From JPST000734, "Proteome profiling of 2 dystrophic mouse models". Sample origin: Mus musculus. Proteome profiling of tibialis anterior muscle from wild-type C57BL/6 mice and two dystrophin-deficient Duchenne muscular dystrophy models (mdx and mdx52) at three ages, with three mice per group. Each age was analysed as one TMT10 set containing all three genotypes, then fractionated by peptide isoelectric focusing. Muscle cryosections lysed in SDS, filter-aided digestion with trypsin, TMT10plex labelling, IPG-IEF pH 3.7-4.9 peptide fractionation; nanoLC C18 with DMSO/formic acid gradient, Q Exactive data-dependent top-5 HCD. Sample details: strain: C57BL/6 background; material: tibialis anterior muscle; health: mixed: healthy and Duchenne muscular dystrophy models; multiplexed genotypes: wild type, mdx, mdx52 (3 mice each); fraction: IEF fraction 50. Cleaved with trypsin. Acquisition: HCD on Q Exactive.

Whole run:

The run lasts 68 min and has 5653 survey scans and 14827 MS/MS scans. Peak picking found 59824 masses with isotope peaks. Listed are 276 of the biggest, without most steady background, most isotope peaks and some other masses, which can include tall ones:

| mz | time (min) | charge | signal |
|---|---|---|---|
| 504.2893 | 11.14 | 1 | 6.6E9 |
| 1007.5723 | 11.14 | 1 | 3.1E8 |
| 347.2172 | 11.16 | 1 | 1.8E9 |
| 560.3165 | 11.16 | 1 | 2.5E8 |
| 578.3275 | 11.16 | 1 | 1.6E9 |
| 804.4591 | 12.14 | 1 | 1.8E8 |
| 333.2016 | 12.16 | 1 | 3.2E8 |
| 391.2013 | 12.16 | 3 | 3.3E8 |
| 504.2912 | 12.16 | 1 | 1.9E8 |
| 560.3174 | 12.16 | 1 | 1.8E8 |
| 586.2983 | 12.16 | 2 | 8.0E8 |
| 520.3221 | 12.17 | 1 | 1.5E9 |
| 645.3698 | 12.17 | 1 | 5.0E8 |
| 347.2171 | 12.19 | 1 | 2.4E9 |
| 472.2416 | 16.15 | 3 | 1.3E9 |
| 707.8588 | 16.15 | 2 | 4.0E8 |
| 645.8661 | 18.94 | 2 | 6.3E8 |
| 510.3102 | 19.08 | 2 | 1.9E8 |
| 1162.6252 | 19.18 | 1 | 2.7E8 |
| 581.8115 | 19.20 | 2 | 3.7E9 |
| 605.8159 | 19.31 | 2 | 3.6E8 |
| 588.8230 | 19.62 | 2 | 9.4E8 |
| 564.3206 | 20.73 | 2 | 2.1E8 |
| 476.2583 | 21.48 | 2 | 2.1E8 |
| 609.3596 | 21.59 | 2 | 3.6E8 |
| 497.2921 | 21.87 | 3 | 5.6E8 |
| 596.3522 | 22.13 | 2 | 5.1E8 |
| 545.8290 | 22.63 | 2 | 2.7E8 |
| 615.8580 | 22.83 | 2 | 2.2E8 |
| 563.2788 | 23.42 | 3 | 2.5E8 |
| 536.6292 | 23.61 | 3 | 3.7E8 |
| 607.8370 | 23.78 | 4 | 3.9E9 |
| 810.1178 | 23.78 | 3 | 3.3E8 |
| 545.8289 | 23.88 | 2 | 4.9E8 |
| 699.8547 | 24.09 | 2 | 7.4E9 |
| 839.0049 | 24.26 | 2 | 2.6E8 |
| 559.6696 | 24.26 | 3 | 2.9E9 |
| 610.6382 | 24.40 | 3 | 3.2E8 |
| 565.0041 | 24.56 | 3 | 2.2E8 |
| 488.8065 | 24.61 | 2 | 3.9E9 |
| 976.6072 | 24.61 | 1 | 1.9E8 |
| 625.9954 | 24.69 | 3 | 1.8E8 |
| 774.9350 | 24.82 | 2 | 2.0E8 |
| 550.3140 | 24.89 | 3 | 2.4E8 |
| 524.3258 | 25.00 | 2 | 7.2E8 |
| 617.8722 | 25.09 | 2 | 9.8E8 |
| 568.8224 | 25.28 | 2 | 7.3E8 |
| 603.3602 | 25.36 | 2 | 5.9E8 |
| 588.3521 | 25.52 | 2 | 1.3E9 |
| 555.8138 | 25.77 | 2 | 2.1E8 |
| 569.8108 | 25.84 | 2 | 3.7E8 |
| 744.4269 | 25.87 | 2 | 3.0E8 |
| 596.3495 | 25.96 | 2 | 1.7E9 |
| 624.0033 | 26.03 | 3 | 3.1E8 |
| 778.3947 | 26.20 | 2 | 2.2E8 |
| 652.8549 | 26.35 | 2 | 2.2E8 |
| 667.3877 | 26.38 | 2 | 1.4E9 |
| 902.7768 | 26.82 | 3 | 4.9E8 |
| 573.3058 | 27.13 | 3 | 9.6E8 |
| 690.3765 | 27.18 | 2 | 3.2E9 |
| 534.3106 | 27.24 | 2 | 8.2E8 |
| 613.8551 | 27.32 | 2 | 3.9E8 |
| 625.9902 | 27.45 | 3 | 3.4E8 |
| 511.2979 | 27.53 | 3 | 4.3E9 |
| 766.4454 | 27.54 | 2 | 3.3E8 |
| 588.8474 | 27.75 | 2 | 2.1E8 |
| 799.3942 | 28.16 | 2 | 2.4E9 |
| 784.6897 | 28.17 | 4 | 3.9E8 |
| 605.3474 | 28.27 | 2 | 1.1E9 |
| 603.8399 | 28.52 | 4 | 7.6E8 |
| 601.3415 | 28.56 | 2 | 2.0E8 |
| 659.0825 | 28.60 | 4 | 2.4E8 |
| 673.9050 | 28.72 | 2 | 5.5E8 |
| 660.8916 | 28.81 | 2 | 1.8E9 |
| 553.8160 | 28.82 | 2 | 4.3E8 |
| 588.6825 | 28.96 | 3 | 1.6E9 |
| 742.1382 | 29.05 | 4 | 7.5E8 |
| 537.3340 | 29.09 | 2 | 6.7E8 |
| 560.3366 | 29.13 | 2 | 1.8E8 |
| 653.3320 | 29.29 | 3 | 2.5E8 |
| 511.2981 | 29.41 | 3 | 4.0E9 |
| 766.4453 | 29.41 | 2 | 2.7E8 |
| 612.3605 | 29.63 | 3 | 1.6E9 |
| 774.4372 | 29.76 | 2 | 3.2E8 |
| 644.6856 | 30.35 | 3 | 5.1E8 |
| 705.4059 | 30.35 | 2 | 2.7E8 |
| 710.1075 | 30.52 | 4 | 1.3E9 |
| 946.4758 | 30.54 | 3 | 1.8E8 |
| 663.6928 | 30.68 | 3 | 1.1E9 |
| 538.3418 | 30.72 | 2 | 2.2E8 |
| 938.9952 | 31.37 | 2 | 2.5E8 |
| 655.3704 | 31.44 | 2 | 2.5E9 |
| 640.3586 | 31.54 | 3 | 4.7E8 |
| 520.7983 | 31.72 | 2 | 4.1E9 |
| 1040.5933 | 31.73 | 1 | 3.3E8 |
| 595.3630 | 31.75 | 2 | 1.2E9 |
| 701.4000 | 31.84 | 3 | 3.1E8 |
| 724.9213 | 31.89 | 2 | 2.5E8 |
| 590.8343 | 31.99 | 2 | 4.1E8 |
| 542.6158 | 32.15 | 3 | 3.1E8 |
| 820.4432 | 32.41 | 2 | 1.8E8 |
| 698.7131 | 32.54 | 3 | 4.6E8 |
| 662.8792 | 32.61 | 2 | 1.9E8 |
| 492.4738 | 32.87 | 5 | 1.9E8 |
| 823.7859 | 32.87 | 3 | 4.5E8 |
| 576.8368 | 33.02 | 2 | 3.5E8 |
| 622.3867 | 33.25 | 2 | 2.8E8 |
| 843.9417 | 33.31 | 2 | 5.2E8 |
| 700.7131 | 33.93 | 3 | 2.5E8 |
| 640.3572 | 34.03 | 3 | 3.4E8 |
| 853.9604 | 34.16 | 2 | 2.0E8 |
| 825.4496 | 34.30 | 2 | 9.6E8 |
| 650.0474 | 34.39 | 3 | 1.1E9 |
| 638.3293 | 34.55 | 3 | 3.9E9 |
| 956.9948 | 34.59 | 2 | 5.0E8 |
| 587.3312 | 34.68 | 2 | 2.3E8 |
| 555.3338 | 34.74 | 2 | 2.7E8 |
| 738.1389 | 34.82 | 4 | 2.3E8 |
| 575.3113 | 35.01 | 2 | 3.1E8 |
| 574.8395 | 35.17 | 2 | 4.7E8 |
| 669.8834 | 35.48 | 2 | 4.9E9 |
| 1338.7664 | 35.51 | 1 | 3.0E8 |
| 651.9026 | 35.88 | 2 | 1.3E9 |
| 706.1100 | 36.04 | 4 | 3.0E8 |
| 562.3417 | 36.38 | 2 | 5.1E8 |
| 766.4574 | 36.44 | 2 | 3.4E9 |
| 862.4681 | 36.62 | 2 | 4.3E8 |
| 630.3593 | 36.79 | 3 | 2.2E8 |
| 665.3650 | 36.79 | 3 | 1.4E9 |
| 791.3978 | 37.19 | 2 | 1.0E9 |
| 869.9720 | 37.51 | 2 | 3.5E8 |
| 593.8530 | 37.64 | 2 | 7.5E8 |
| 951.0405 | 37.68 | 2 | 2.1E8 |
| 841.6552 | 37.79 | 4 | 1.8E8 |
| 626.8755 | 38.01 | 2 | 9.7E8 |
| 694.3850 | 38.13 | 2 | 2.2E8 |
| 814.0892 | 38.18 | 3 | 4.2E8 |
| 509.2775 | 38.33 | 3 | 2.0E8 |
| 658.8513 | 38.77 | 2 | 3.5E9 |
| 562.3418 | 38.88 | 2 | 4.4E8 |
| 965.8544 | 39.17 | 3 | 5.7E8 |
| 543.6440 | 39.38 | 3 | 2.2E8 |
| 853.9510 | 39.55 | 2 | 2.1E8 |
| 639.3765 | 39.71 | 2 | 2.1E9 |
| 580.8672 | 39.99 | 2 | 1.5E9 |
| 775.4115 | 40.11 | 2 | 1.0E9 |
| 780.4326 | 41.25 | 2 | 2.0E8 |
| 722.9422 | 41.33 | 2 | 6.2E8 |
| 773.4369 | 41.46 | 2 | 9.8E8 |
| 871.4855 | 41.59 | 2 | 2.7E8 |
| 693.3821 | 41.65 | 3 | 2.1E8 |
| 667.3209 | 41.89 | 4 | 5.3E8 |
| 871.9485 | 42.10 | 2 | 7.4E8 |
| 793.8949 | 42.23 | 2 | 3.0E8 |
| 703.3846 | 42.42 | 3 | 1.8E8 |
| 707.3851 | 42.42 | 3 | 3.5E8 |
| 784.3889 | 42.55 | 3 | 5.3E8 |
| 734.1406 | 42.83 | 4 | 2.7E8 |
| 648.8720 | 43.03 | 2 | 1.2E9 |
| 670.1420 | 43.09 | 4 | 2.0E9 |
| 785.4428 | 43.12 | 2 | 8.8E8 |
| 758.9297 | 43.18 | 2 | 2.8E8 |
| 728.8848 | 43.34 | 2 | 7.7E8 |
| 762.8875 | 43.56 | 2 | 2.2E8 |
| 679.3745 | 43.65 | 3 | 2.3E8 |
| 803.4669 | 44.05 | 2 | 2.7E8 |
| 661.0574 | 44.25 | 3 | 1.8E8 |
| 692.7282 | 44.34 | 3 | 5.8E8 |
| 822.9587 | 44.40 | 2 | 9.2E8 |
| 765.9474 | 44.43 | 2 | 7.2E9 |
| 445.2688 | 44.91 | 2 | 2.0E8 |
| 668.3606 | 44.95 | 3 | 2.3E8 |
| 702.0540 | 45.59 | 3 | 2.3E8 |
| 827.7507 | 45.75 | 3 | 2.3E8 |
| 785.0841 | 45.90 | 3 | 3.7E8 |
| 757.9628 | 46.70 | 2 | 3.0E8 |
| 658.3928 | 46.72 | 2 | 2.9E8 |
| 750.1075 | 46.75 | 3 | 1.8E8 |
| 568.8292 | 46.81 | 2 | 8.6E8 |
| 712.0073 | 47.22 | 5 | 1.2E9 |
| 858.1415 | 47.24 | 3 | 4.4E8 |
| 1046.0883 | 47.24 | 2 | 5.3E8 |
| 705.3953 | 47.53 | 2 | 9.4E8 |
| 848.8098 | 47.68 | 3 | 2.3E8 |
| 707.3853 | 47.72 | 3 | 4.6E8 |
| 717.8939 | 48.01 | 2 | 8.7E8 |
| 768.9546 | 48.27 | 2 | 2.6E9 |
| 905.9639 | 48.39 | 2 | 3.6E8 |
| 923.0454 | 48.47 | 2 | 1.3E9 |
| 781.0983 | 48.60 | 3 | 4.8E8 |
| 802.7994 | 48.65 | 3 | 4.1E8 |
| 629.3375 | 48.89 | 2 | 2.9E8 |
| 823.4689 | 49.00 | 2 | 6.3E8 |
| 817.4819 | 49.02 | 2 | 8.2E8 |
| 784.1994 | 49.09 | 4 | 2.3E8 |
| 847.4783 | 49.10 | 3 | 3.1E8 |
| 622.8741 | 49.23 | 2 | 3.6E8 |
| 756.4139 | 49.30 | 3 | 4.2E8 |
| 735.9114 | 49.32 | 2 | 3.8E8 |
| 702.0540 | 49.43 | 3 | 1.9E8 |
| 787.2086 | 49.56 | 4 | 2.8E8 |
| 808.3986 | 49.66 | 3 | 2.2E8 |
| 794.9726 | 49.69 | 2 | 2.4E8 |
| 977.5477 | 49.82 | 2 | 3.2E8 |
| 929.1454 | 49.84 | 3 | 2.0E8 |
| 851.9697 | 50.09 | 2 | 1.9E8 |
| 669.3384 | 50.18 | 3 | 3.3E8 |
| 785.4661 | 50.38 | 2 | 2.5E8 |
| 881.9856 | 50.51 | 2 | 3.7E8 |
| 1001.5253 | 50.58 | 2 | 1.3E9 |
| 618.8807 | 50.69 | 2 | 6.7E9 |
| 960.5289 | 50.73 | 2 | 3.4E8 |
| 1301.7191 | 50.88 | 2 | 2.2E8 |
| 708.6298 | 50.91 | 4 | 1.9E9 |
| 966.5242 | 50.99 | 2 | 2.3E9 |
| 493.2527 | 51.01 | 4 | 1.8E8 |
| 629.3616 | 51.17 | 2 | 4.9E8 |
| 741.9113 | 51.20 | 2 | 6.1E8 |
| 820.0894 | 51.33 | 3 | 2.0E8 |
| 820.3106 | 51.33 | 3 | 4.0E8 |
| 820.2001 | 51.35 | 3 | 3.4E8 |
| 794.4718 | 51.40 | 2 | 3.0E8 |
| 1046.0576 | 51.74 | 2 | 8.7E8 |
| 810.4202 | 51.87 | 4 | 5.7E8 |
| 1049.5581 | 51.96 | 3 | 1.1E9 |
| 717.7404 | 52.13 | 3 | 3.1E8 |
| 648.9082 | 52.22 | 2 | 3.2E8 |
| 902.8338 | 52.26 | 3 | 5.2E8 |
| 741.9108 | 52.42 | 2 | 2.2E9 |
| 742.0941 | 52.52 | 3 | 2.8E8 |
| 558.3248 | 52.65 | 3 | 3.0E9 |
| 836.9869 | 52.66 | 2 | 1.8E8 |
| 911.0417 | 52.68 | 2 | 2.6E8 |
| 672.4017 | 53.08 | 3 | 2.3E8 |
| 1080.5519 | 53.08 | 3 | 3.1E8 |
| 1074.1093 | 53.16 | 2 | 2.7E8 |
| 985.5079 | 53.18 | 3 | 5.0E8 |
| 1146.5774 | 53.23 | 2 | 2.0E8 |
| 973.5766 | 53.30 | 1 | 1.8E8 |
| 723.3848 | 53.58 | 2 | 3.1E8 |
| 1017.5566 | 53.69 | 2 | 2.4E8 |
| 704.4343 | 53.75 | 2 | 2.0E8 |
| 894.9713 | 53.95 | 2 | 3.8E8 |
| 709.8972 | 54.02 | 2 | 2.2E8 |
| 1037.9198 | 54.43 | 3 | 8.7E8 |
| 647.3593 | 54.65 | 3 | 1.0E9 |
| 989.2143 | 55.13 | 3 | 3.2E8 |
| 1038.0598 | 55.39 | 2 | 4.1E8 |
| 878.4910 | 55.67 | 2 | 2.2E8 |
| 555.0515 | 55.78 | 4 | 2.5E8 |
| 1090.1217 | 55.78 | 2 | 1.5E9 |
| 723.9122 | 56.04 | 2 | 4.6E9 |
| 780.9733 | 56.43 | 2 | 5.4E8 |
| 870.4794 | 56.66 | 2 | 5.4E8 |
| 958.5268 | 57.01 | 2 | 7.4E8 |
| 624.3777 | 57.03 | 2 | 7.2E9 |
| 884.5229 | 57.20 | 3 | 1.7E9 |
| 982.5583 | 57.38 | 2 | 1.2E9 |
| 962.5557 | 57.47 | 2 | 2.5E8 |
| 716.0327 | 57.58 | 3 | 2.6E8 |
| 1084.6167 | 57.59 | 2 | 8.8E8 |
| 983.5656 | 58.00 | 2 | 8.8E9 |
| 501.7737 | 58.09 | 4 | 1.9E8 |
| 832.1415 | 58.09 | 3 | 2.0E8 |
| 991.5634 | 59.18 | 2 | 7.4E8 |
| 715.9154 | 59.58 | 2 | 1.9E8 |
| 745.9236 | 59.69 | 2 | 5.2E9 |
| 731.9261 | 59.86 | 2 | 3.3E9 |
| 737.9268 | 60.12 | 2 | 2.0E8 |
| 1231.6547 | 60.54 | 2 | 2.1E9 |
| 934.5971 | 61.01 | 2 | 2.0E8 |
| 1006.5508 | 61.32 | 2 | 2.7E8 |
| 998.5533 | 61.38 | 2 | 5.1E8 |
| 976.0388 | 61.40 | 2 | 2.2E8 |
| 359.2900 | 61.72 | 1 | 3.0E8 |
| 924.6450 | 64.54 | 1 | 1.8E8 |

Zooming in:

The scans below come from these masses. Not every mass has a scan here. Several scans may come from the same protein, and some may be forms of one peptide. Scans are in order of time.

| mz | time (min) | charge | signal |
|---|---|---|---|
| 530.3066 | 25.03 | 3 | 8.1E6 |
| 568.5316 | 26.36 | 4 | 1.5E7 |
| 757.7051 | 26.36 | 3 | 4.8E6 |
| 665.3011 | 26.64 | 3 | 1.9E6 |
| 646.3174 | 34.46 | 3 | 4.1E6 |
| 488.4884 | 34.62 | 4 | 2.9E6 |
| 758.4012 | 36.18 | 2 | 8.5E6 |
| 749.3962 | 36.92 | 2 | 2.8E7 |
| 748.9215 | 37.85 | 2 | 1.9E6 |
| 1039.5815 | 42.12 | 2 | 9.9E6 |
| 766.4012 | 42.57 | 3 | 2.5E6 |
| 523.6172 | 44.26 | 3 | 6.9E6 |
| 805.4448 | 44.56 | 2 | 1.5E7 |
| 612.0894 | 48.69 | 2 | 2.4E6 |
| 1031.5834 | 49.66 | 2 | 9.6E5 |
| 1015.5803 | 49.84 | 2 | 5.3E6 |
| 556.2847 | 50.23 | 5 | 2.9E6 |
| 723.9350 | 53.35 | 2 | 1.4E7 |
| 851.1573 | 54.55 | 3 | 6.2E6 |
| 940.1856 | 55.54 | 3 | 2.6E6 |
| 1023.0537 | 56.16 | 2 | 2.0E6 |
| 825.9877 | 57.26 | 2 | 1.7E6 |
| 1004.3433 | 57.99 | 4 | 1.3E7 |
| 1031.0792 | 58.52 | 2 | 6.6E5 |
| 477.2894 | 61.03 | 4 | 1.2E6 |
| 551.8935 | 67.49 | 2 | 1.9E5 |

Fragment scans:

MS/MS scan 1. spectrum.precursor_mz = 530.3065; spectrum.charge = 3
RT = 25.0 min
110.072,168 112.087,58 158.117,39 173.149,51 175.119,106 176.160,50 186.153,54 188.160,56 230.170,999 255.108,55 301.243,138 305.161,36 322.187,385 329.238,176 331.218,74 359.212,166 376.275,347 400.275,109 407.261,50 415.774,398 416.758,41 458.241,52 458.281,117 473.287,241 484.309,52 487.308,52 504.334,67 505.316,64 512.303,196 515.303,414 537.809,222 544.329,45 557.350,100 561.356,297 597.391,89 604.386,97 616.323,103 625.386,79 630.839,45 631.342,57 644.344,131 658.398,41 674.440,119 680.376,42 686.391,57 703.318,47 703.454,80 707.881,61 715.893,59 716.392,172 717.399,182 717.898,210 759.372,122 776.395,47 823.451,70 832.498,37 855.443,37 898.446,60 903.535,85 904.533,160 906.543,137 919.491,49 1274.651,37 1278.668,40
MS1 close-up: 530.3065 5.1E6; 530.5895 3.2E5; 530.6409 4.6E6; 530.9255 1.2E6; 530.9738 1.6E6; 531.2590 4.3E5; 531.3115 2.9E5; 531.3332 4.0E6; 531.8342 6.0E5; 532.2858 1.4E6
Peptide candidates:
1. (+229.16)-VADEDRLGQK(+229.16)	99%
What each peak is: immonium R-NH3 = 112.087 | intact tag = 230.170 | a1 = 301.243 | b1 = 329.238 | y1 = 376.275 | b2 = 400.275 | y5-NH3 2+ = 407.261 | y5 2+ = 415.774 | b6 2+ = 458.241 | y6 2+ = 473.287 | a3 = 487.308 | y2 = 504.334 | b3 = 515.303 | y7 2+ = 537.809 | y3-NH3 = 544.329 | y3 = 561.356 | y9 2+ = 630.839 | y9 2+ iso1 = 631.342 | b4 = 644.344 | y4 = 674.440 | b5 = 759.372 | b6-NH3 = 898.446

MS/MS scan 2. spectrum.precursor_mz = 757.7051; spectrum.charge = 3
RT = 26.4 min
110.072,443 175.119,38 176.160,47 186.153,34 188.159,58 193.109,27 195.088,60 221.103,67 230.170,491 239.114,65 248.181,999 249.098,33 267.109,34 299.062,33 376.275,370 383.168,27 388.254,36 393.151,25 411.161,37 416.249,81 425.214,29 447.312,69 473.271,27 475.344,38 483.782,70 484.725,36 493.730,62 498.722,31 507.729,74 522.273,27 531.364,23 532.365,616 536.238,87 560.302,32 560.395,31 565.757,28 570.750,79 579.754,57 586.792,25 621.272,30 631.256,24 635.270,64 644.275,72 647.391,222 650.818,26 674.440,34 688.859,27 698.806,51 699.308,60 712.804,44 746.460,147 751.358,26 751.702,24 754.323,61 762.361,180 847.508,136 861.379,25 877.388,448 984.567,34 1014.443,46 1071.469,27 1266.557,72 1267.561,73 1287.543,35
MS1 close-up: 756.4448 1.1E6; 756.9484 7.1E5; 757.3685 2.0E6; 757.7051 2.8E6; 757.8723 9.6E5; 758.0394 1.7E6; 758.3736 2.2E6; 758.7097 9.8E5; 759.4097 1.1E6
Peptide candidates:
1. (+229.16)-WGSSDDHGSEHTVDGVK(+229.16)	99%
What each peak is: immonium H = 110.072 | int HG = 195.088 | int HT-H2O = 221.103 | intact tag = 230.170 | int HT = 239.114 | int EH-H2O = 249.098 | int EH = 267.109 | y1 = 376.275 | a1 = 388.254 | int HGSE = 411.161 | b1 = 416.249 | b2 = 473.271 | y2 = 475.344 | y7-H2O 2+ = 483.782 | b7-H2O 2+ = 498.722 | b7 2+ = 507.729 | y3 = 532.365 | b8 2+ = 536.238 | b3 = 560.302 | b9-H2O 2+ = 570.750 | b9 2+ = 579.754 | b10-H2O 2+ = 635.270 | b10 2+ = 644.275 | y4 = 647.391 | y11-H2O 2+ = 688.859 | b11 2+ = 712.804 | y5 = 746.460 | p-H2O 3+ = 751.702 | b12-H2O 2+ = 754.323 | b5 = 762.361 | y6 = 847.508 | b14-H2O 2+ = 861.379 | b6 = 877.388 | y7 = 984.567 | b7 = 1014.443 | b8 = 1071.469 | b10 = 1287.543

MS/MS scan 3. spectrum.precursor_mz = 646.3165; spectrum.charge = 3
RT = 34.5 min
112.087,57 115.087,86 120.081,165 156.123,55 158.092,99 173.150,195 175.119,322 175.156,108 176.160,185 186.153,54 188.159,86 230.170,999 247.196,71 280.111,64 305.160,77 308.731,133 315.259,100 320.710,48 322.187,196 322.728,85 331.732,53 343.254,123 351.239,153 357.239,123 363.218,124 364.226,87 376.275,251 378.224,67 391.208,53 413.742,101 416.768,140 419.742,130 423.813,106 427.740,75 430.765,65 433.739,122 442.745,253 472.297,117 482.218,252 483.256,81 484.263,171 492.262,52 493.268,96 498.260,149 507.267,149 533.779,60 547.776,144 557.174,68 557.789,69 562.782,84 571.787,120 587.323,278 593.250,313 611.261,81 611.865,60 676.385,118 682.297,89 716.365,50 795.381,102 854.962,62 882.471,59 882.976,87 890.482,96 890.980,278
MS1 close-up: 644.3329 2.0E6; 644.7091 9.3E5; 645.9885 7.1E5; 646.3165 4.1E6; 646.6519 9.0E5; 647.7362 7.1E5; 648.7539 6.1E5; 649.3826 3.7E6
Peptide candidates:
1. (+229.16)-GK(+229.16)SEEELAEC(+57.02)FR and an aluminium ion in place of three protons (+23.958 Da), position not fixed by the fragments	90%
What each peak is: immonium R-NH3 = 112.087 | immonium F = 120.081 | y1-NH3 = 158.092 | y1 = 175.119 | intact tag = 230.170 | y2-NH3 = 305.160 | y2 = 322.187 | b2 2+ = 322.728 | b3-H2O 2+ = 357.239 | b4-H2O 2+ = 433.739 | b4 2+ = 442.745 | y3 = 482.218 | b5-H2O 2+ = 498.260 | b5 2+ = 507.267 | b6-H2O 2+ = 562.782 | b6 2+ = 571.787 | y4-H2O = 593.250 | y4 = 611.261 | y5 = 682.297 | y6 = 795.381

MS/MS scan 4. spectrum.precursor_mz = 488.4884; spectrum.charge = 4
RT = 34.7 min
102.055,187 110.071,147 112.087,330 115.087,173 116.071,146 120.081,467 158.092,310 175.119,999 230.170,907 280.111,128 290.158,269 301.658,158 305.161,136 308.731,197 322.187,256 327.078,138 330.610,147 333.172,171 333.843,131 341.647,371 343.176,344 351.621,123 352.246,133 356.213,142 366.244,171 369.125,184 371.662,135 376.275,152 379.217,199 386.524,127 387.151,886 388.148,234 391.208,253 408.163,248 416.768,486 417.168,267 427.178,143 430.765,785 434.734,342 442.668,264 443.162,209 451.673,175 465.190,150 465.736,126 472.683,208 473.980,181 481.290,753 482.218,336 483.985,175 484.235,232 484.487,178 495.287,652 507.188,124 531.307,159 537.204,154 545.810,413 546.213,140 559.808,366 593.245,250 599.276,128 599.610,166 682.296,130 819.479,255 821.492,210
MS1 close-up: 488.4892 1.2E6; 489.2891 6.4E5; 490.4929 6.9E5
Peptide candidates: no confident match

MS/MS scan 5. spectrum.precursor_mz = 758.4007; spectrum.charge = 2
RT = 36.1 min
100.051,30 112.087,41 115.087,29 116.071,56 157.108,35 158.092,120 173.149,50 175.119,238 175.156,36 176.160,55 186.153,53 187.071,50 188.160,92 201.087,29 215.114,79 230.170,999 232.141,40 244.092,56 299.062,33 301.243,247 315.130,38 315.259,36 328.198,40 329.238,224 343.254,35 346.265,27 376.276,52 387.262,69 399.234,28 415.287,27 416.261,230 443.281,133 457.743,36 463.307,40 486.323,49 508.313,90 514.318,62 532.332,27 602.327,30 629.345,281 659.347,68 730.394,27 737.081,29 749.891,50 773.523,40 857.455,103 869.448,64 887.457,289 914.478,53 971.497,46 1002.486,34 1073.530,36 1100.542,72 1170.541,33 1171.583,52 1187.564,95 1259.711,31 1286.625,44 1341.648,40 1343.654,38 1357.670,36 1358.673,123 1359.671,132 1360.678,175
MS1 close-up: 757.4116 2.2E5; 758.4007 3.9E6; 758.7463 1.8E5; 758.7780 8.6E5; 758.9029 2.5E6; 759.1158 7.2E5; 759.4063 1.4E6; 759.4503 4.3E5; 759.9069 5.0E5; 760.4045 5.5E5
Peptide candidates:
1. (+229.16)-VNADEVGGEALGR	99%
What each peak is: immonium R-NH3 = 112.087 | y1-H2O = 157.108 | y1-NH3 = 158.092 | y1 = 175.119 | int AD = 187.071 | int EA = 201.087 | y2-NH3 = 215.114 | intact tag = 230.170 | y2 = 232.141 | int GGE = 244.092 | a1 = 301.243 | int GGEA = 315.130 | y3-NH3 = 328.198 | b1 = 329.238 | y4-NH3 = 399.234 | a2 = 415.287 | y4 = 416.261 | b2 = 443.281 | a3 = 486.323 | b3 = 514.318 | y6 = 602.327 | b4 = 629.345 | y7 = 659.347 | p-NH3 2+ = 749.891 | b6 = 857.455 | y9-H2O = 869.448 | y9 = 887.457 | b7 = 914.478 | b8 = 971.497 | y10 = 1002.486 | y11 = 1073.530 | b9 = 1100.542 | y12-NH3 = 1170.541 | b10 = 1171.583 | y12 = 1187.564

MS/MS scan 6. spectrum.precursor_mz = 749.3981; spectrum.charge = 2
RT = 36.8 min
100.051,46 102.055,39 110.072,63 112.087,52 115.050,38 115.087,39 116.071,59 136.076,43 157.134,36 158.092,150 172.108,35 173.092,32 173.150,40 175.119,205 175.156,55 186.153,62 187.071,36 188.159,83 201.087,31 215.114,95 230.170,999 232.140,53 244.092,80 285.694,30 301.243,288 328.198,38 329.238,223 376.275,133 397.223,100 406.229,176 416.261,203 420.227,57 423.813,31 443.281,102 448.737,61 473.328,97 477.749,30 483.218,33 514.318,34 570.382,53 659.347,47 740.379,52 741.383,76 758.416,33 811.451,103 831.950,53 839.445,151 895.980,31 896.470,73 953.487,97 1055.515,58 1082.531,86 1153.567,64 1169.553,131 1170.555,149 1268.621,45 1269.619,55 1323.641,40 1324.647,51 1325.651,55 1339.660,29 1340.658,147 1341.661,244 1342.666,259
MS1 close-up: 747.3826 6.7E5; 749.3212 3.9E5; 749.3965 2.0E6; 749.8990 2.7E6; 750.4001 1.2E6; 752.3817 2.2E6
Compared with scan 5, the neutral mass is about 18.01 Da lighter. The peaks in common include scan 5's b1, b2, b3, y1, y2, y4 and y7. Shifted by that mass: scan 5's b6 to 839.445, b7 to 896.470, b8 to 953.487, b9 to 1082.531, b10 to 1153.567.
Peptide candidates:
1. (+229.16)-VNAD(-18.01)EVGGEALGR	85%
2. (+229.16)-VNADE(-18.01)VGGEALGR	5%
What each peak is for the leading candidate: immonium E = 102.055 | immonium R-NH3 = 112.087 | y1-NH3 = 158.092 | y1 = 175.119 | y2-NH3 = 215.114 | intact tag = 230.170 | y2 = 232.140 | int GGE = 244.092 | a1 = 301.243 | y3-NH3 = 328.198 | b1 = 329.238 | y4 = 416.261 | b2 = 443.281 | b3 = 514.318 | y7 = 659.347 | b5 = 740.379 | y8-NH3 = 741.383 | y8 = 758.416 | a6 = 811.451 | b6 = 839.445 | b7 = 896.470 | b8 = 953.487 | y11 = 1055.515 | b9 = 1082.531 | b10 = 1153.567 | y12 = 1169.553 | y12 iso1 = 1170.555

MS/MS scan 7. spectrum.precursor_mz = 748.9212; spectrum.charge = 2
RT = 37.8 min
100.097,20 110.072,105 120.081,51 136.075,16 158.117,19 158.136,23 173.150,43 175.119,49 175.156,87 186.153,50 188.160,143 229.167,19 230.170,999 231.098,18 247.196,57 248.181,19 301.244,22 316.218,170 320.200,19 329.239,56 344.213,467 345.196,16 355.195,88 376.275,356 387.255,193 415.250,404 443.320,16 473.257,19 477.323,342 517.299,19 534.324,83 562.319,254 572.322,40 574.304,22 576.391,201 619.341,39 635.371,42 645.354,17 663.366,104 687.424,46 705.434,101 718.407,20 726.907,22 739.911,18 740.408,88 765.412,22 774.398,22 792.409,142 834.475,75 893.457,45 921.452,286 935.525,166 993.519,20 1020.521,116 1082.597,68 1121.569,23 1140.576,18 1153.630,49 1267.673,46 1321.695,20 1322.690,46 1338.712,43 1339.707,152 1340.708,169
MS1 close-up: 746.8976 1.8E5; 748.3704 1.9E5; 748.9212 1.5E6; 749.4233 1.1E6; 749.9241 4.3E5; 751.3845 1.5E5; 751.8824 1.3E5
Peptide candidates:
1. (+229.16)-NAFTEEVTK(+229.16)	99%
What each peak is: immonium F = 120.081 | intact tag = 230.170 | int TE = 231.098 | a1 = 316.218 | b1 = 344.213 | y1 = 376.275 | a2 = 387.255 | b2 = 415.250 | y2 = 477.323 | a3 = 534.324 | b3 = 562.319 | y3 = 576.391 | a4 = 635.371 | b4-H2O = 645.354 | b4 = 663.366 | y4-H2O = 687.424 | y4 = 705.434 | p-H2O 2+ = 739.911 | p-NH3 2+ = 740.408 | b5-H2O = 774.398 | b5 = 792.409 | y5 = 834.475 | a6 = 893.457 | b6 = 921.452 | y6 = 935.525 | b7 = 1020.521 | y7 = 1082.597 | b8 = 1121.569 | y8 = 1153.630

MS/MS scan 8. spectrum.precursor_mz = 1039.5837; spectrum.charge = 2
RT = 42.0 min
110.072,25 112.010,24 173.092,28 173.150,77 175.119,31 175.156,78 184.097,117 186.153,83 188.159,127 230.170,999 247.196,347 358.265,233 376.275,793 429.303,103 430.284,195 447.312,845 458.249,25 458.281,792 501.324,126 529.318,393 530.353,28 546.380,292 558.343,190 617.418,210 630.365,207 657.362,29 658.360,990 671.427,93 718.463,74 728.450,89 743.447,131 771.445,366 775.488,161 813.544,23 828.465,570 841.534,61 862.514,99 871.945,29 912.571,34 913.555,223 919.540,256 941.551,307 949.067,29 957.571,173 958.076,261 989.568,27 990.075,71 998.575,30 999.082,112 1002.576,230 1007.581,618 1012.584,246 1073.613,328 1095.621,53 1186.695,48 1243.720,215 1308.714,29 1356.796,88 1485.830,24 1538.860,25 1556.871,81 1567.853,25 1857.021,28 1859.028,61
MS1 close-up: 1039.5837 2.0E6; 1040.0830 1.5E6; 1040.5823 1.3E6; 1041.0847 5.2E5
Peptide candidates:
1. (+229.16)-K(+100.02)AEIGIAM(+15.99)GSGTAVAK(+229.16)	90%
What each peak is: int TA = 173.092 | intact tag = 230.170 | y1-H2O = 358.265 | y1 = 376.275 | y2-H2O = 429.303 | a1 = 430.284 | y2 = 447.312 | b1 = 458.281 | a2 = 501.324 | b2 = 529.318 | y3 = 546.380 | y4 = 617.418 | a3 = 630.365 | b3 = 658.360 | y5 = 718.463 | a4 = 743.447 | b4 = 771.445 | y6 = 775.488 | b5 = 828.465 | y7 = 862.514 | a6 = 913.555 | y8 = 919.540 | b6 = 941.551 | y9-CH4SO = 1002.576 | p-CH4SO 2+ = 1007.581 | b7 = 1012.584 | y10-CH4SO = 1073.613 | b8-CH4SO = 1095.621 | y11-CH4SO = 1186.695 | y12-CH4SO = 1243.720 | y13-CH4SO = 1356.796 | b14-CH4SO = 1567.853

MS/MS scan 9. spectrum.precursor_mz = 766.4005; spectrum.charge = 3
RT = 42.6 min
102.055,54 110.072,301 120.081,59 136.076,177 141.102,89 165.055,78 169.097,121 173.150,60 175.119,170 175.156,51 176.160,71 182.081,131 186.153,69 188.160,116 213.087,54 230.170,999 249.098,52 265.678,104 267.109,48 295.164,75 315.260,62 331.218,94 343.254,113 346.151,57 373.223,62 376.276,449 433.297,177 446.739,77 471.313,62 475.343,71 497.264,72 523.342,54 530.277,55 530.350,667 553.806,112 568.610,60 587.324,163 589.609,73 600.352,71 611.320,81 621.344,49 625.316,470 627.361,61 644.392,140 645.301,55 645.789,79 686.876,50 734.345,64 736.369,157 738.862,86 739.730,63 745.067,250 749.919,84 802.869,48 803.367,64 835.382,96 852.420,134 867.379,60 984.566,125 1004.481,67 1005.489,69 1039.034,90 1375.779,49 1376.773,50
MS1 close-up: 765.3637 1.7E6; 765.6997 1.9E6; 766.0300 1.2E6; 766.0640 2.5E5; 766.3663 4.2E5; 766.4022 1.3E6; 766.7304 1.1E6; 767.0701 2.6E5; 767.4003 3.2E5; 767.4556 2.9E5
Peptide candidates:
1. (+229.16)-TE(+14.02)FDREIDM(+15.99)GSLNPGK(+229.16)	85%
2. another sequence or form	15%
What each peak is: immonium E = 102.055 | immonium F = 120.081 | intact tag = 230.170 | y3 2+ = 265.678 | b1 = 331.218 | y1 = 376.276 | y2 = 433.297 | b5 2+ = 446.739 | y3 = 530.350 | b3 = 621.344 | b8 2+ = 625.316 | y4-NH3 = 627.361 | y4 = 644.392 | b4 = 736.369 | p-CH4SO 3+ = 745.067 | y8-CH4SO = 984.566 | b6-NH3 = 1004.481 | b6-NH3 iso1 = 1005.489

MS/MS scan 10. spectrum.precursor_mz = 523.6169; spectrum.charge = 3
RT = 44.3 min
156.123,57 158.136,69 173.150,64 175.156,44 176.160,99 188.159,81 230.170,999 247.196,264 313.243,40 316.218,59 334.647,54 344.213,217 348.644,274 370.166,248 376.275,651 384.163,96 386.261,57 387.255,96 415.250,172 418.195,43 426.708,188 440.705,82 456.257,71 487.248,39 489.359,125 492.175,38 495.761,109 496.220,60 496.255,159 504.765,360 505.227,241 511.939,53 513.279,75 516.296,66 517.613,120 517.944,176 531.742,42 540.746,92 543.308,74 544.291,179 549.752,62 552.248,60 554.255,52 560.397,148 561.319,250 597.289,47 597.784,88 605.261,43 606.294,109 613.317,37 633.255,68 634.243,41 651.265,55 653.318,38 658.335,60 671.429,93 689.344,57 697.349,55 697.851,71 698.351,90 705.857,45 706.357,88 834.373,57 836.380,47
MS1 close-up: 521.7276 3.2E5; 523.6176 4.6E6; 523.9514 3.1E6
Peptide candidates:
1. (+229.16)-NAENAIEALK(+229.16) plus a calcium ion in place of two protons (+37.947 Da), site not determined	90%
What each peak is: intact tag = 230.170 | a1 = 316.218 | b1 = 344.213 | y1 = 376.275 | a2 = 387.255 | b2 = 415.250 | y6 2+ = 456.257 | y2 = 489.359 | y7-NH3 2+ = 504.765 | y7 2+ = 513.279 | a3 = 516.296 | p-H2O 3+ = 517.613 | p-NH3 3+ = 517.944 | b3 = 544.291 | y3 = 560.397 | y9 2+ = 613.317 | b4 = 658.335

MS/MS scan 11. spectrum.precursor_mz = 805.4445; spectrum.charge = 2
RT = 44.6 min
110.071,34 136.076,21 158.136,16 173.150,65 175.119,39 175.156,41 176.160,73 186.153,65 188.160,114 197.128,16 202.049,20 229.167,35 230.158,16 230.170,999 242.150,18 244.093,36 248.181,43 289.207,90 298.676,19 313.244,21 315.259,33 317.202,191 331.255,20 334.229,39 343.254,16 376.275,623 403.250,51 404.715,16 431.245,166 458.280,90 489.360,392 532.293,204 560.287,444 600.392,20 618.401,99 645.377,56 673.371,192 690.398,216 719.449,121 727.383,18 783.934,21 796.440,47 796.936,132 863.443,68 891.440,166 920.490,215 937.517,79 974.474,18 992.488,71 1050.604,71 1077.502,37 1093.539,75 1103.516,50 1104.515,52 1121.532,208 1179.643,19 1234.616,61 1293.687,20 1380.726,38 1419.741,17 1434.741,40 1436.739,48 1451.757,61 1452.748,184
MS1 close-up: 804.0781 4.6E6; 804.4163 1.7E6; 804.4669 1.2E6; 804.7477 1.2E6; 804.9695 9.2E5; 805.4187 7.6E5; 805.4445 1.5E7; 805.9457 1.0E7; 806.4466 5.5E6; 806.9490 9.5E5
Peptide candidates:
1. (+229.16)-SNELW(+31.99)TEIK(+229.16)	90%
What each peak is: intact tag = 230.170 | int NE = 244.093 | a1 = 289.207 | b1 = 317.202 | y1 = 376.275 | a2 = 403.250 | b2 = 431.245 | y2 = 489.360 | a3 = 532.293 | b3 = 560.287 | y3-H2O = 600.392 | y3 = 618.401 | a4 = 645.377 | b4 = 673.371 | y4 = 719.449 | p-H2O 2+ = 796.440 | p-NH3 2+ = 796.936 | a5 = 863.443 | b5 = 891.440 | y5-NH3 = 920.490 | y5 = 937.517 | b6-H2O = 974.474 | b6 = 992.488 | y6 = 1050.604 | a7 = 1093.539 | b7-H2O = 1103.516 | b7-H2O iso1 = 1104.515 | b7 = 1121.532 | y7 = 1179.643 | b8 = 1234.616 | y8 = 1293.687

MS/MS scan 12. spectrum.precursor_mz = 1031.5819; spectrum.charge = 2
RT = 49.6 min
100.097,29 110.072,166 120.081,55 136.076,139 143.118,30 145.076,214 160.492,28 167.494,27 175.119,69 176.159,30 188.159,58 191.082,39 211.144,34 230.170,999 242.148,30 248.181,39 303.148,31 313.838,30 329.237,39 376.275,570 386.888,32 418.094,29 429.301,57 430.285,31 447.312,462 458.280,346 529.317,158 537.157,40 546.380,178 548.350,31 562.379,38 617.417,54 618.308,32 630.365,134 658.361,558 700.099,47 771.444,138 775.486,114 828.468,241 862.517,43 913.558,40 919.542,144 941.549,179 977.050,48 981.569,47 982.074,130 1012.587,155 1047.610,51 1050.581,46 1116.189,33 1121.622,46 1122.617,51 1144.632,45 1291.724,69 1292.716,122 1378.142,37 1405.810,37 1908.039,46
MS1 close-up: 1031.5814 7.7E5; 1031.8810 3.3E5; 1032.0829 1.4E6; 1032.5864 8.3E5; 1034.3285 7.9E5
Against scan 8, the neutral mass is about 16.00 Da lighter. Shared peaks include that scan's b7, y1, y2, y3, y4, y6, y7 and y8.
Peptide candidates:
1. (+229.16)-K(+100.02)AEIGIAMGSGTAVAK(+229.16)	90%
What each peak is: intact tag = 230.170 | int GIA = 242.148 | y1 = 376.275 | y2-H2O = 429.301 | a1 = 430.285 | y2 = 447.312 | b1 = 458.280 | b2 = 529.317 | y3 = 546.380 | y4 = 617.417 | a3 = 630.365 | b3 = 658.361 | b4 = 771.444 | y6 = 775.486 | b5 = 828.468 | y7 = 862.517 | a6 = 913.558 | y8 = 919.542 | b6 = 941.549 | b7 = 1012.587 | y9 = 1050.581 | y10 = 1121.622 | y10 iso1 = 1122.617 | y12 = 1291.724

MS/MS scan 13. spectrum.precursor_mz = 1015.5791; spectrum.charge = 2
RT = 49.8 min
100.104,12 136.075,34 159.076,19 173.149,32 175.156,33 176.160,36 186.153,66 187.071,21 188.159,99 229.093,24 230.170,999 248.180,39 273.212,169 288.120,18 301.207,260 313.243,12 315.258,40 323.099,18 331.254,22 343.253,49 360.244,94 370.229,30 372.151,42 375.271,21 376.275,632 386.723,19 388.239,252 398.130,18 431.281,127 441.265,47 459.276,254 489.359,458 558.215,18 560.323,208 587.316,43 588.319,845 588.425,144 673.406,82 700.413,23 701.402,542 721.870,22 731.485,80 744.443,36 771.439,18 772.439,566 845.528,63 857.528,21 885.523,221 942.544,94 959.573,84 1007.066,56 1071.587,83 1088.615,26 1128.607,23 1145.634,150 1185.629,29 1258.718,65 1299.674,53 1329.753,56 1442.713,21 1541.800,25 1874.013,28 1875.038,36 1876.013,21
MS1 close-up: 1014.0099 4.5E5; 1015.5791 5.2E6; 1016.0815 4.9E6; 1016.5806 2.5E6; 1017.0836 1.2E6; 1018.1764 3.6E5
Peptide candidates:
1. (+229.16)-ASAELALGENNE(+14.02)VLK(+229.16)	90%
What each peak is: int SA = 159.076 | int GE = 187.071 | int NN = 229.093 | intact tag = 230.170 | a1 = 273.212 | int SAE = 288.120 | b1 = 301.207 | a2 = 360.244 | b2-H2O = 370.229 | int NNE(+14.02) = 372.151 | y1 = 376.275 | b2 = 388.239 | a3 = 431.281 | b3-H2O = 441.265 | b3 = 459.276 | y2 = 489.359 | a4 = 560.323 | b4 = 588.319 | y3 = 588.425 | a5 = 673.406 | b5 = 701.402 | y4 = 731.485 | a6 = 744.443 | b6 = 772.439 | y5 = 845.528 | a7 = 857.528 | b7 = 885.523 | b8 = 942.544 | y6 = 959.573 | p-NH3 2+ = 1007.066 | b9 = 1071.587 | y7 = 1088.615 | y8-NH3 = 1128.607 | y8 = 1145.634 | b10 = 1185.629 | y9 = 1258.718 | b11 = 1299.674 | y10 = 1329.753 | b13 = 1541.800

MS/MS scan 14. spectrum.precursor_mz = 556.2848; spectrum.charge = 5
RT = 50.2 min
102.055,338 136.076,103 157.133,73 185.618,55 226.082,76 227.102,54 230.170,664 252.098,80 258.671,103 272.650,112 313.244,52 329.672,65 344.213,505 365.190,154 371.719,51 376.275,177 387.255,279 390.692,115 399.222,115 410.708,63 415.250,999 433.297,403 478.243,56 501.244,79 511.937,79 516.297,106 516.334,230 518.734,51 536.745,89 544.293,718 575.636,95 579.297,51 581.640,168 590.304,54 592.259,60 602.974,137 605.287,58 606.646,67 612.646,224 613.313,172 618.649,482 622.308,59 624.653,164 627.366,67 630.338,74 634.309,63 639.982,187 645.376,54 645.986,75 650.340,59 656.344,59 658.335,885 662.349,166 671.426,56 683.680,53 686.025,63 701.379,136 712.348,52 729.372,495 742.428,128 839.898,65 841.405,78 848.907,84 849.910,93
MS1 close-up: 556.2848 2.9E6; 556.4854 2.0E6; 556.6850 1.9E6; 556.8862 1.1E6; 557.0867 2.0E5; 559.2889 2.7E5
Peptide candidates: no peptide assigned

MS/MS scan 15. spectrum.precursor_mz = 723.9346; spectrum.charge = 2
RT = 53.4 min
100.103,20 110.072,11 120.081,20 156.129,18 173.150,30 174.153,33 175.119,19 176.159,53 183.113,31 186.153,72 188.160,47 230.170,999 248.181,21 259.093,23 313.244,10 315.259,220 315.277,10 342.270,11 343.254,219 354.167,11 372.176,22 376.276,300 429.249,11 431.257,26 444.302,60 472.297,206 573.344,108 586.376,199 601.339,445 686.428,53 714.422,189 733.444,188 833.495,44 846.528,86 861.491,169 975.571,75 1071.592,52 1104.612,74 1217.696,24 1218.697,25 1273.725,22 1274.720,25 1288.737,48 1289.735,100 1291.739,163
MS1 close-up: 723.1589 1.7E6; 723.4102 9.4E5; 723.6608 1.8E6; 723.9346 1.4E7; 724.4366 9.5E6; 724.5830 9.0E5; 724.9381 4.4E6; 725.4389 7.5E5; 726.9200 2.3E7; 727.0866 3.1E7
Peptide candidates:
1. (+229.16)-LEEIYPPK(+229.16)	75%
2. another sequence or form	25%
What each peak is: intact tag = 230.170 | int EE = 259.093 | a1 = 315.259 | b1 = 343.254 | int EEI-H2O = 354.167 | int EEI = 372.176 | y1 = 376.276 | a2 = 444.302 | b2 = 472.297 | a3 = 573.344 | b3 = 601.339 | a4 = 686.428 | b4 = 714.422 | y4 = 733.444 | y5 = 846.528 | y6 = 975.571 | b7 = 1071.592 | y7 = 1104.612

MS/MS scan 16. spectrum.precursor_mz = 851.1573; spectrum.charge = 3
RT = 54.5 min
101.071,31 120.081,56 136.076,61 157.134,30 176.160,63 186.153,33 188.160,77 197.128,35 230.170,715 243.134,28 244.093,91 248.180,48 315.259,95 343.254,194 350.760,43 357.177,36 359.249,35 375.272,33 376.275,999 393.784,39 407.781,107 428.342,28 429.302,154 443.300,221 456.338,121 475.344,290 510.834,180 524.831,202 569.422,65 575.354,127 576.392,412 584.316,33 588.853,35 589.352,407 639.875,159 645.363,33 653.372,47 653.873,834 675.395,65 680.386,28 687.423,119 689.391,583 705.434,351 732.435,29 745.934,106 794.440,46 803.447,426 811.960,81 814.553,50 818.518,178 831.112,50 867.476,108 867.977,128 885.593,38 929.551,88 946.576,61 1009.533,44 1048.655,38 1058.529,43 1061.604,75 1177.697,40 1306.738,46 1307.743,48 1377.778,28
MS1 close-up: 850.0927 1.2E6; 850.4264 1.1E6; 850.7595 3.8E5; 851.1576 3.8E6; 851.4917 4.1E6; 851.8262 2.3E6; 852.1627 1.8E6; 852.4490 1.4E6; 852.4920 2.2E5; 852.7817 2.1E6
Peptide candidates:
1. (+229.16)-LK(+229.16)NAYEEALDQLETVK(+229.16)	99%
What each peak is: immonium Q = 101.071 | immonium Y = 136.076 | intact tag = 230.170 | int LE = 243.134 | int DQ = 244.093 | a1 = 315.259 | b1 = 343.254 | b2 2+ = 350.760 | int LDQ = 357.177 | y1-NH3 = 359.249 | y1 = 376.275 | b3 2+ = 407.781 | b4 2+ = 443.300 | y2 = 475.344 | b5 2+ = 524.831 | y3 = 576.392 | b6 2+ = 589.352 | b7-NH3 2+ = 645.363 | b7 2+ = 653.873 | b8-H2O 2+ = 680.386 | y4-H2O = 687.423 | b8 2+ = 689.391 | y4 = 705.434 | b9 2+ = 745.934 | b10-H2O 2+ = 794.440 | b10 2+ = 803.447 | b3 = 814.553 | y5 = 818.518 | b11 2+ = 867.476 | b11 2+ iso1 = 867.977 | b4 = 885.593 | y6-NH3 = 929.551 | y6 = 946.576 | b5 = 1048.655 | y7 = 1061.604 | b6 = 1177.697 | b7 = 1306.738 | b7 iso1 = 1307.743 | b8 = 1377.778

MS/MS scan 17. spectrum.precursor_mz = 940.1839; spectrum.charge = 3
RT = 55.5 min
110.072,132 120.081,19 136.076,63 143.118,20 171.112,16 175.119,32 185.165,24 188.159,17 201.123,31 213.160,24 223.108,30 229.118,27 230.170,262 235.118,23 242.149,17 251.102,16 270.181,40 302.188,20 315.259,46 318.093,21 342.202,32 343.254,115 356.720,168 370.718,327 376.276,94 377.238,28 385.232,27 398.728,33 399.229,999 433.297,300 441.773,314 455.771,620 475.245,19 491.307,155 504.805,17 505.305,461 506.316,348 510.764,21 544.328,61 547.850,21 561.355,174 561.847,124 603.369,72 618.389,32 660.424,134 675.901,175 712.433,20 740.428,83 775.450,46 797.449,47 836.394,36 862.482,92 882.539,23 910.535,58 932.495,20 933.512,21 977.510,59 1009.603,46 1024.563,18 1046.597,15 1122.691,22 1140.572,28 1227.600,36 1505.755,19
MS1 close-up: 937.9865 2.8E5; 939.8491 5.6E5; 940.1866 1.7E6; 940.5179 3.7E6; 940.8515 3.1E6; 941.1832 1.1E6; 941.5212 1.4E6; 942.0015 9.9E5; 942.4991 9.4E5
Peptide candidates:
1. (+229.16)-IYPHGLVLLDLQSYDSDVQGK(+229.16)	99%
What each peak is: immonium H = 110.072 | immonium Y = 136.076 | int GL-CO = 143.118 | int GL = 171.112 | int LV-CO = 185.165 | int LD-CO = 201.123 | int LV = 213.160 | int SY-CO = 223.108 | int LD = 229.118 | intact tag = 230.170 | int PH = 235.118 | int LQ = 242.149 | int SY = 251.102 | int GLV = 270.181 | a1 = 315.259 | int DSD = 318.093 | int LLD = 342.202 | b1 = 343.254 | b4 2+ = 370.718 | y1 = 376.276 | b5 2+ = 399.229 | y2 = 433.297 | b6 2+ = 455.771 | b7 2+ = 505.305 | b2 = 506.316 | y3-NH3 = 544.328 | y3 = 561.355 | b8 2+ = 561.847 | b3 = 603.369 | b9 2+ = 618.389 | y4 = 660.424 | b10 2+ = 675.901 | a4 = 712.433 | b4 = 740.428 | y5 = 775.450 | b5 = 797.449 | y6 = 862.482 | a6 = 882.539 | b6 = 910.535 | y7 = 977.510 | b7 = 1009.603 | b8 = 1122.691 | y8 = 1140.572 | y9 = 1227.600

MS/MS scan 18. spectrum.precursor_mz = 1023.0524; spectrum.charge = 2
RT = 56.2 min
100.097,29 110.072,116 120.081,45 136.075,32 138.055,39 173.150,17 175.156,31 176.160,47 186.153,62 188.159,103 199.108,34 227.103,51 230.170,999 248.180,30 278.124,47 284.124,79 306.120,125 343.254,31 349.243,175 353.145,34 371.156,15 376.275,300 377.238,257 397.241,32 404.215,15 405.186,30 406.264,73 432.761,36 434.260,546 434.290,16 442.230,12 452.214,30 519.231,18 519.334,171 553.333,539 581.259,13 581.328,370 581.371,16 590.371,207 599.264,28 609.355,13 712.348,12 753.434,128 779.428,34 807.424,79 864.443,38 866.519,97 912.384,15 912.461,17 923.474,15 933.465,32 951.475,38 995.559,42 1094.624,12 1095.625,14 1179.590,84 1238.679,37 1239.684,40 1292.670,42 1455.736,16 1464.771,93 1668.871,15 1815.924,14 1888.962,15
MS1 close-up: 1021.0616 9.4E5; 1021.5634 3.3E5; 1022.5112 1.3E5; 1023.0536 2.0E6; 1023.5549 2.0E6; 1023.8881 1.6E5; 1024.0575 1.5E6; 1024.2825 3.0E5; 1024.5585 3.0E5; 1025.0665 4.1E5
Peptide candidates:
1. (+229.16)-FGFPEGSVELYAE(+14.02)K(+229.16)	90%
What each peak is: immonium F = 120.081 | immonium Y = 136.075 | int PE-CO = 199.108 | int PE = 227.103 | intact tag = 230.170 | int PEG = 284.124 | a1 = 349.243 | int PEGS = 371.156 | y1 = 376.275 | b1 = 377.238 | a2 = 406.264 | b2 = 434.260 | y2 = 519.334 | a3 = 553.333 | b3 = 581.328 | y3 = 590.371 | int PEGSVE = 599.264 | y4 = 753.434 | a5 = 779.428 | b5 = 807.424 | b6 = 864.443 | y5 = 866.519 | b7-H2O = 933.465 | b7 = 951.475 | y6 = 995.559 | y7 = 1094.624 | y7 iso1 = 1095.625 | b9 = 1179.590 | y9 = 1238.679 | y9 iso1 = 1239.684 | b10 = 1292.670 | b11 = 1455.736 | y11 = 1464.771 | y13 = 1668.871

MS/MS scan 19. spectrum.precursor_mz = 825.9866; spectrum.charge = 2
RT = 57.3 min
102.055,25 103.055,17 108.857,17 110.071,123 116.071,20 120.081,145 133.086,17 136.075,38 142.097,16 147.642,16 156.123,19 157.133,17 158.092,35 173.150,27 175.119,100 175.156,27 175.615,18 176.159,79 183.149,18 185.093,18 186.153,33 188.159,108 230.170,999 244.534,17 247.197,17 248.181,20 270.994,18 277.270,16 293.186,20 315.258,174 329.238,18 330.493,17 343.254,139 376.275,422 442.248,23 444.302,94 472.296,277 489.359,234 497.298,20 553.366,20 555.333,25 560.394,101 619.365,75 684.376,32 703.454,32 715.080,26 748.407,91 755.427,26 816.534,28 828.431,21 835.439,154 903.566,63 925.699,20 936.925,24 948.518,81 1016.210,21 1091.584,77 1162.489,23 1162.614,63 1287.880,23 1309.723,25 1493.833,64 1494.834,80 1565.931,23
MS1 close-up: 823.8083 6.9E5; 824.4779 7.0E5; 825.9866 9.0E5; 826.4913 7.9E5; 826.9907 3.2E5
Peptide candidates: no confident match

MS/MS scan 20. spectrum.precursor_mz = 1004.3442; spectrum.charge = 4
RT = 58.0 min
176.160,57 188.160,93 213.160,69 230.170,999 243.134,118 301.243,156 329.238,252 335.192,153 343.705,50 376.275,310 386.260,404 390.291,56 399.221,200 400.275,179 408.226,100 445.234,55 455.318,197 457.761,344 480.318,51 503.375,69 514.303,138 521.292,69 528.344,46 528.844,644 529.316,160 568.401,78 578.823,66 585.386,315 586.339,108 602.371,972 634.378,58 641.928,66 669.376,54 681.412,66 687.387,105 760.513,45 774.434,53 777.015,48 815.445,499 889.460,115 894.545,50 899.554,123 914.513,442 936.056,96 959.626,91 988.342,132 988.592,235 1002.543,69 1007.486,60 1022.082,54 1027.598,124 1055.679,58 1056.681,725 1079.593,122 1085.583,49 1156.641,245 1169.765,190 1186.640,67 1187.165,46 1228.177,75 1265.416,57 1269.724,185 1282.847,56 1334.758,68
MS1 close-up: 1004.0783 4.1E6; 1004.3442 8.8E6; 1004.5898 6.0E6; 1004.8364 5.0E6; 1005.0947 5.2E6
Peptide candidates:
1. (+229.16)-VAEGTQVLELPFK(+229.16)GDDITM(+15.99)VLILPK(+229.16)PEK(+229.16) at M+1	99%
What each peak is: int VL = 213.160 | intact tag = 230.170 | int LE = 243.134 | a1 = 301.243 | b1 = 329.238 | y1 = 376.275 | b2 = 400.275 | int PK(+229.16) = 455.318 | y4 2+ = 480.318 | y5 2+ = 528.844 | b3 = 529.316 | int LPK(+229.16) = 568.401 | y6 2+ = 585.386 | b4 = 586.339 | y3 = 602.371 | y7 2+ = 641.928 | b5-H2O = 669.376 | int PK(+229.16)PE = 681.412 | b5 = 687.387 | int PFK(+229.16)GD = 774.434 | b6 = 815.445 | int PFK(+229.16)GDD = 889.460 | b7 = 914.513 | b13 2+ = 936.056 | y4 = 959.626 | b15 2+ = 1022.082 | b8 = 1027.598 | y5 = 1056.681 | b16 2+ = 1079.593 | b9 = 1156.641 | y6 = 1169.765 | b10 = 1269.724 | y7 = 1282.847

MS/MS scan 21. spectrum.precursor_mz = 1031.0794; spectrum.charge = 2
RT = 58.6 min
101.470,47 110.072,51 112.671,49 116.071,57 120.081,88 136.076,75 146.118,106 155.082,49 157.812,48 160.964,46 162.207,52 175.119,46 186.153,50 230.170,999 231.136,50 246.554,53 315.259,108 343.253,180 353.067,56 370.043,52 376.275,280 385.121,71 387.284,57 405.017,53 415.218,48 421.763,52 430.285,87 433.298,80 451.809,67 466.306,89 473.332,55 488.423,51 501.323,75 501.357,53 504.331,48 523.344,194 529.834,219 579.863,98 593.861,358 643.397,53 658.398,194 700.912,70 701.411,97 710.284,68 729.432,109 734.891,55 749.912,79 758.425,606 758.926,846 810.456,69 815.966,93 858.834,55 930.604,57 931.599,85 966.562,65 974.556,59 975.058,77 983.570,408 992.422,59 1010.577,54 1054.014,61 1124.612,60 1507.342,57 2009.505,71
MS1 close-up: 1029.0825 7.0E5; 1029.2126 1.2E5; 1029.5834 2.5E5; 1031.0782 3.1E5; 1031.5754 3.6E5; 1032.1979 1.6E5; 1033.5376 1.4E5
Peptide candidates: no peptide assigned

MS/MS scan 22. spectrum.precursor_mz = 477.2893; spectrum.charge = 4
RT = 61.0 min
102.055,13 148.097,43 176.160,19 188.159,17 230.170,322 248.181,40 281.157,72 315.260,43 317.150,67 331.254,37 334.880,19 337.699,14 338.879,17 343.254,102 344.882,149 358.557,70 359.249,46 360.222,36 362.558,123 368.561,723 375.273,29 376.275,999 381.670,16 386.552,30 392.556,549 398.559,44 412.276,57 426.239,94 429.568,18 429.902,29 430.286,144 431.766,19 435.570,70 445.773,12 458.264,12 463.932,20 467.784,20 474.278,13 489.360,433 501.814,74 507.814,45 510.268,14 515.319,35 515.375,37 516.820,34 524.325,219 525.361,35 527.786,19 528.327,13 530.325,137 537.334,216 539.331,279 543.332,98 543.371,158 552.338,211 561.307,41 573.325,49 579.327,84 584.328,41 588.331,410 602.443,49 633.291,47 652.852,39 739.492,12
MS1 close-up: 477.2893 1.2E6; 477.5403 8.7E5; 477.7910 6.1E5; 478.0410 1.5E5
Peptide candidates:
1. (+229.16)-ISLPVIGLDELLK(+229.16), carrying a calcium ion in place of two protons (+37.947 Da) at an undetermined site	90%
What each peak is: immonium E = 102.055 | intact tag = 230.170 | a1 = 315.260 | b1 = 343.254 | y1-NH3 = 359.249 | y1 = 376.275 | b2-H2O = 412.276 | b2 = 430.286 | y2 = 489.360 | a3 = 515.375 | b3-H2O = 525.361 | y7 2+ = 527.786 | b3 = 543.371 | y8 2+ = 584.328 | y3 = 602.443 | int PVIGLD(+37.95) = 633.291 | b5 = 739.492

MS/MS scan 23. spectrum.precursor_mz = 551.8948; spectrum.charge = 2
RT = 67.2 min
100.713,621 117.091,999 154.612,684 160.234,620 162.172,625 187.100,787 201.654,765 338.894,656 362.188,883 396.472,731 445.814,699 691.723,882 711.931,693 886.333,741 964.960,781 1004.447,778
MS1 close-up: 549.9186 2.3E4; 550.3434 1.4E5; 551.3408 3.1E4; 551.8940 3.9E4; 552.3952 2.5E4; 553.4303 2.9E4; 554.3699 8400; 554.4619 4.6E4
Peptide candidates: unassigned

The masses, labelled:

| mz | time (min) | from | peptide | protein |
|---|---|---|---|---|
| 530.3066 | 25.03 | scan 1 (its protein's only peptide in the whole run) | (+229.16)-VADEDRLGQK(+229.16) | Rcsd1 (rests on one peptide) |
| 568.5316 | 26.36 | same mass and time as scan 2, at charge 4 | (+229.16)-WGSSDDHGSEHTVDGVK(+229.16) | Ca3 |
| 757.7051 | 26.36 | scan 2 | (+229.16)-WGSSDDHGSEHTVDGVK(+229.16) | Ca3 |
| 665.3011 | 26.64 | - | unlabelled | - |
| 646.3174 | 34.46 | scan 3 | (+229.16)-GK(+229.16)SEEELAEC(+57.02)FR + an aluminium ion in place of three protons (+23.958 Da) (site open) | Tnnc2 |
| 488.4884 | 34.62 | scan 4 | unlabelled | - |
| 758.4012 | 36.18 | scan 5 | (+229.16)-VNADEVGGEALGR | Hbbt1 |
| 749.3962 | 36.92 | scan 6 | (+229.16)-VNAD(-18.01)EVGGEALGR (site uncertain) | Hbbt1 |
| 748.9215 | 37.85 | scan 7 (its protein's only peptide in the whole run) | (+229.16)-NAFTEEVTK(+229.16) | Dhrs7 (rests on one peptide) |
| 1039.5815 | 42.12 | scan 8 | (+229.16)-K(+100.02)AEIGIAM(+15.99)GSGTAVAK(+229.16) | Atp2a1 (or a close relative) |
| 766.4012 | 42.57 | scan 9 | (+229.16)-TE(+14.02)FDREIDM(+15.99)GSLNPGK(+229.16) | Hk2 |
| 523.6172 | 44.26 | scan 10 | (+229.16)-NAENAIEALK(+229.16) plus a calcium ion in place of two protons (+37.947 Da), site not determined | Atp2a1 (or a close relative) |
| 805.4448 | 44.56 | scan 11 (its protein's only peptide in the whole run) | (+229.16)-SNELW(+31.99)TEIK(+229.16) | Cse1l (rests on one peptide) |
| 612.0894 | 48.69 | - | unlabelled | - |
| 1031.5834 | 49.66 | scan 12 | (+229.16)-K(+100.02)AEIGIAMGSGTAVAK(+229.16) | Atp2a1 (or a close relative) |
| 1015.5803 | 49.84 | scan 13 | (+229.16)-ASAELALGENNE(+14.02)VLK(+229.16) | Got2 |
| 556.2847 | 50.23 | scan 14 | unlabelled | - |
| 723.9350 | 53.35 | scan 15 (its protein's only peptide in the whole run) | (+229.16)-LEEIYPPK(+229.16) (uncertain) | Ccne1, if the peptide is right (rests on one peptide) |
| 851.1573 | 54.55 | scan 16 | (+229.16)-LK(+229.16)NAYEEALDQLETVK(+229.16) | Myh3 |
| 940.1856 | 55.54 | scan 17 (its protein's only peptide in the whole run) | (+229.16)-IYPHGLVLLDLQSYDSDVQGK(+229.16) | Sms (rests on one peptide) |
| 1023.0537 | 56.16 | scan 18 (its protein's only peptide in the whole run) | (+229.16)-FGFPEGSVELYAE(+14.02)K(+229.16) | Rps3 (rests on one peptide) |
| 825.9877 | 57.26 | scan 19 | unlabelled | - |
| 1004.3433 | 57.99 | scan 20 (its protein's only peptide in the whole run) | (+229.16)-VAEGTQVLELPFK(+229.16)GDDITM(+15.99)VLILPK(+229.16)PEK(+229.16) at M+1 | Serpinc1 (rests on one peptide) |
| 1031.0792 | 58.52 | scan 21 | unlabelled | - |
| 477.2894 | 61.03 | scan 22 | (+229.16)-ISLPVIGLDELLK(+229.16) plus a calcium ion in place of two protons (+37.947 Da), site not determined | Atp2a1 |
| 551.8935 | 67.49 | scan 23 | unlabelled | - |

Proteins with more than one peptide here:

- Scans 8, 10, 12 and 22: 3 peptides of Sarcoplasmic/endoplasmic reticulum calcium ATPase 1 (Atp2a1, Q8R429). These scans cover residues 111-120, 713-728 and 973-985 of its 994 residues. 2 of the peptides could also come from a close relative.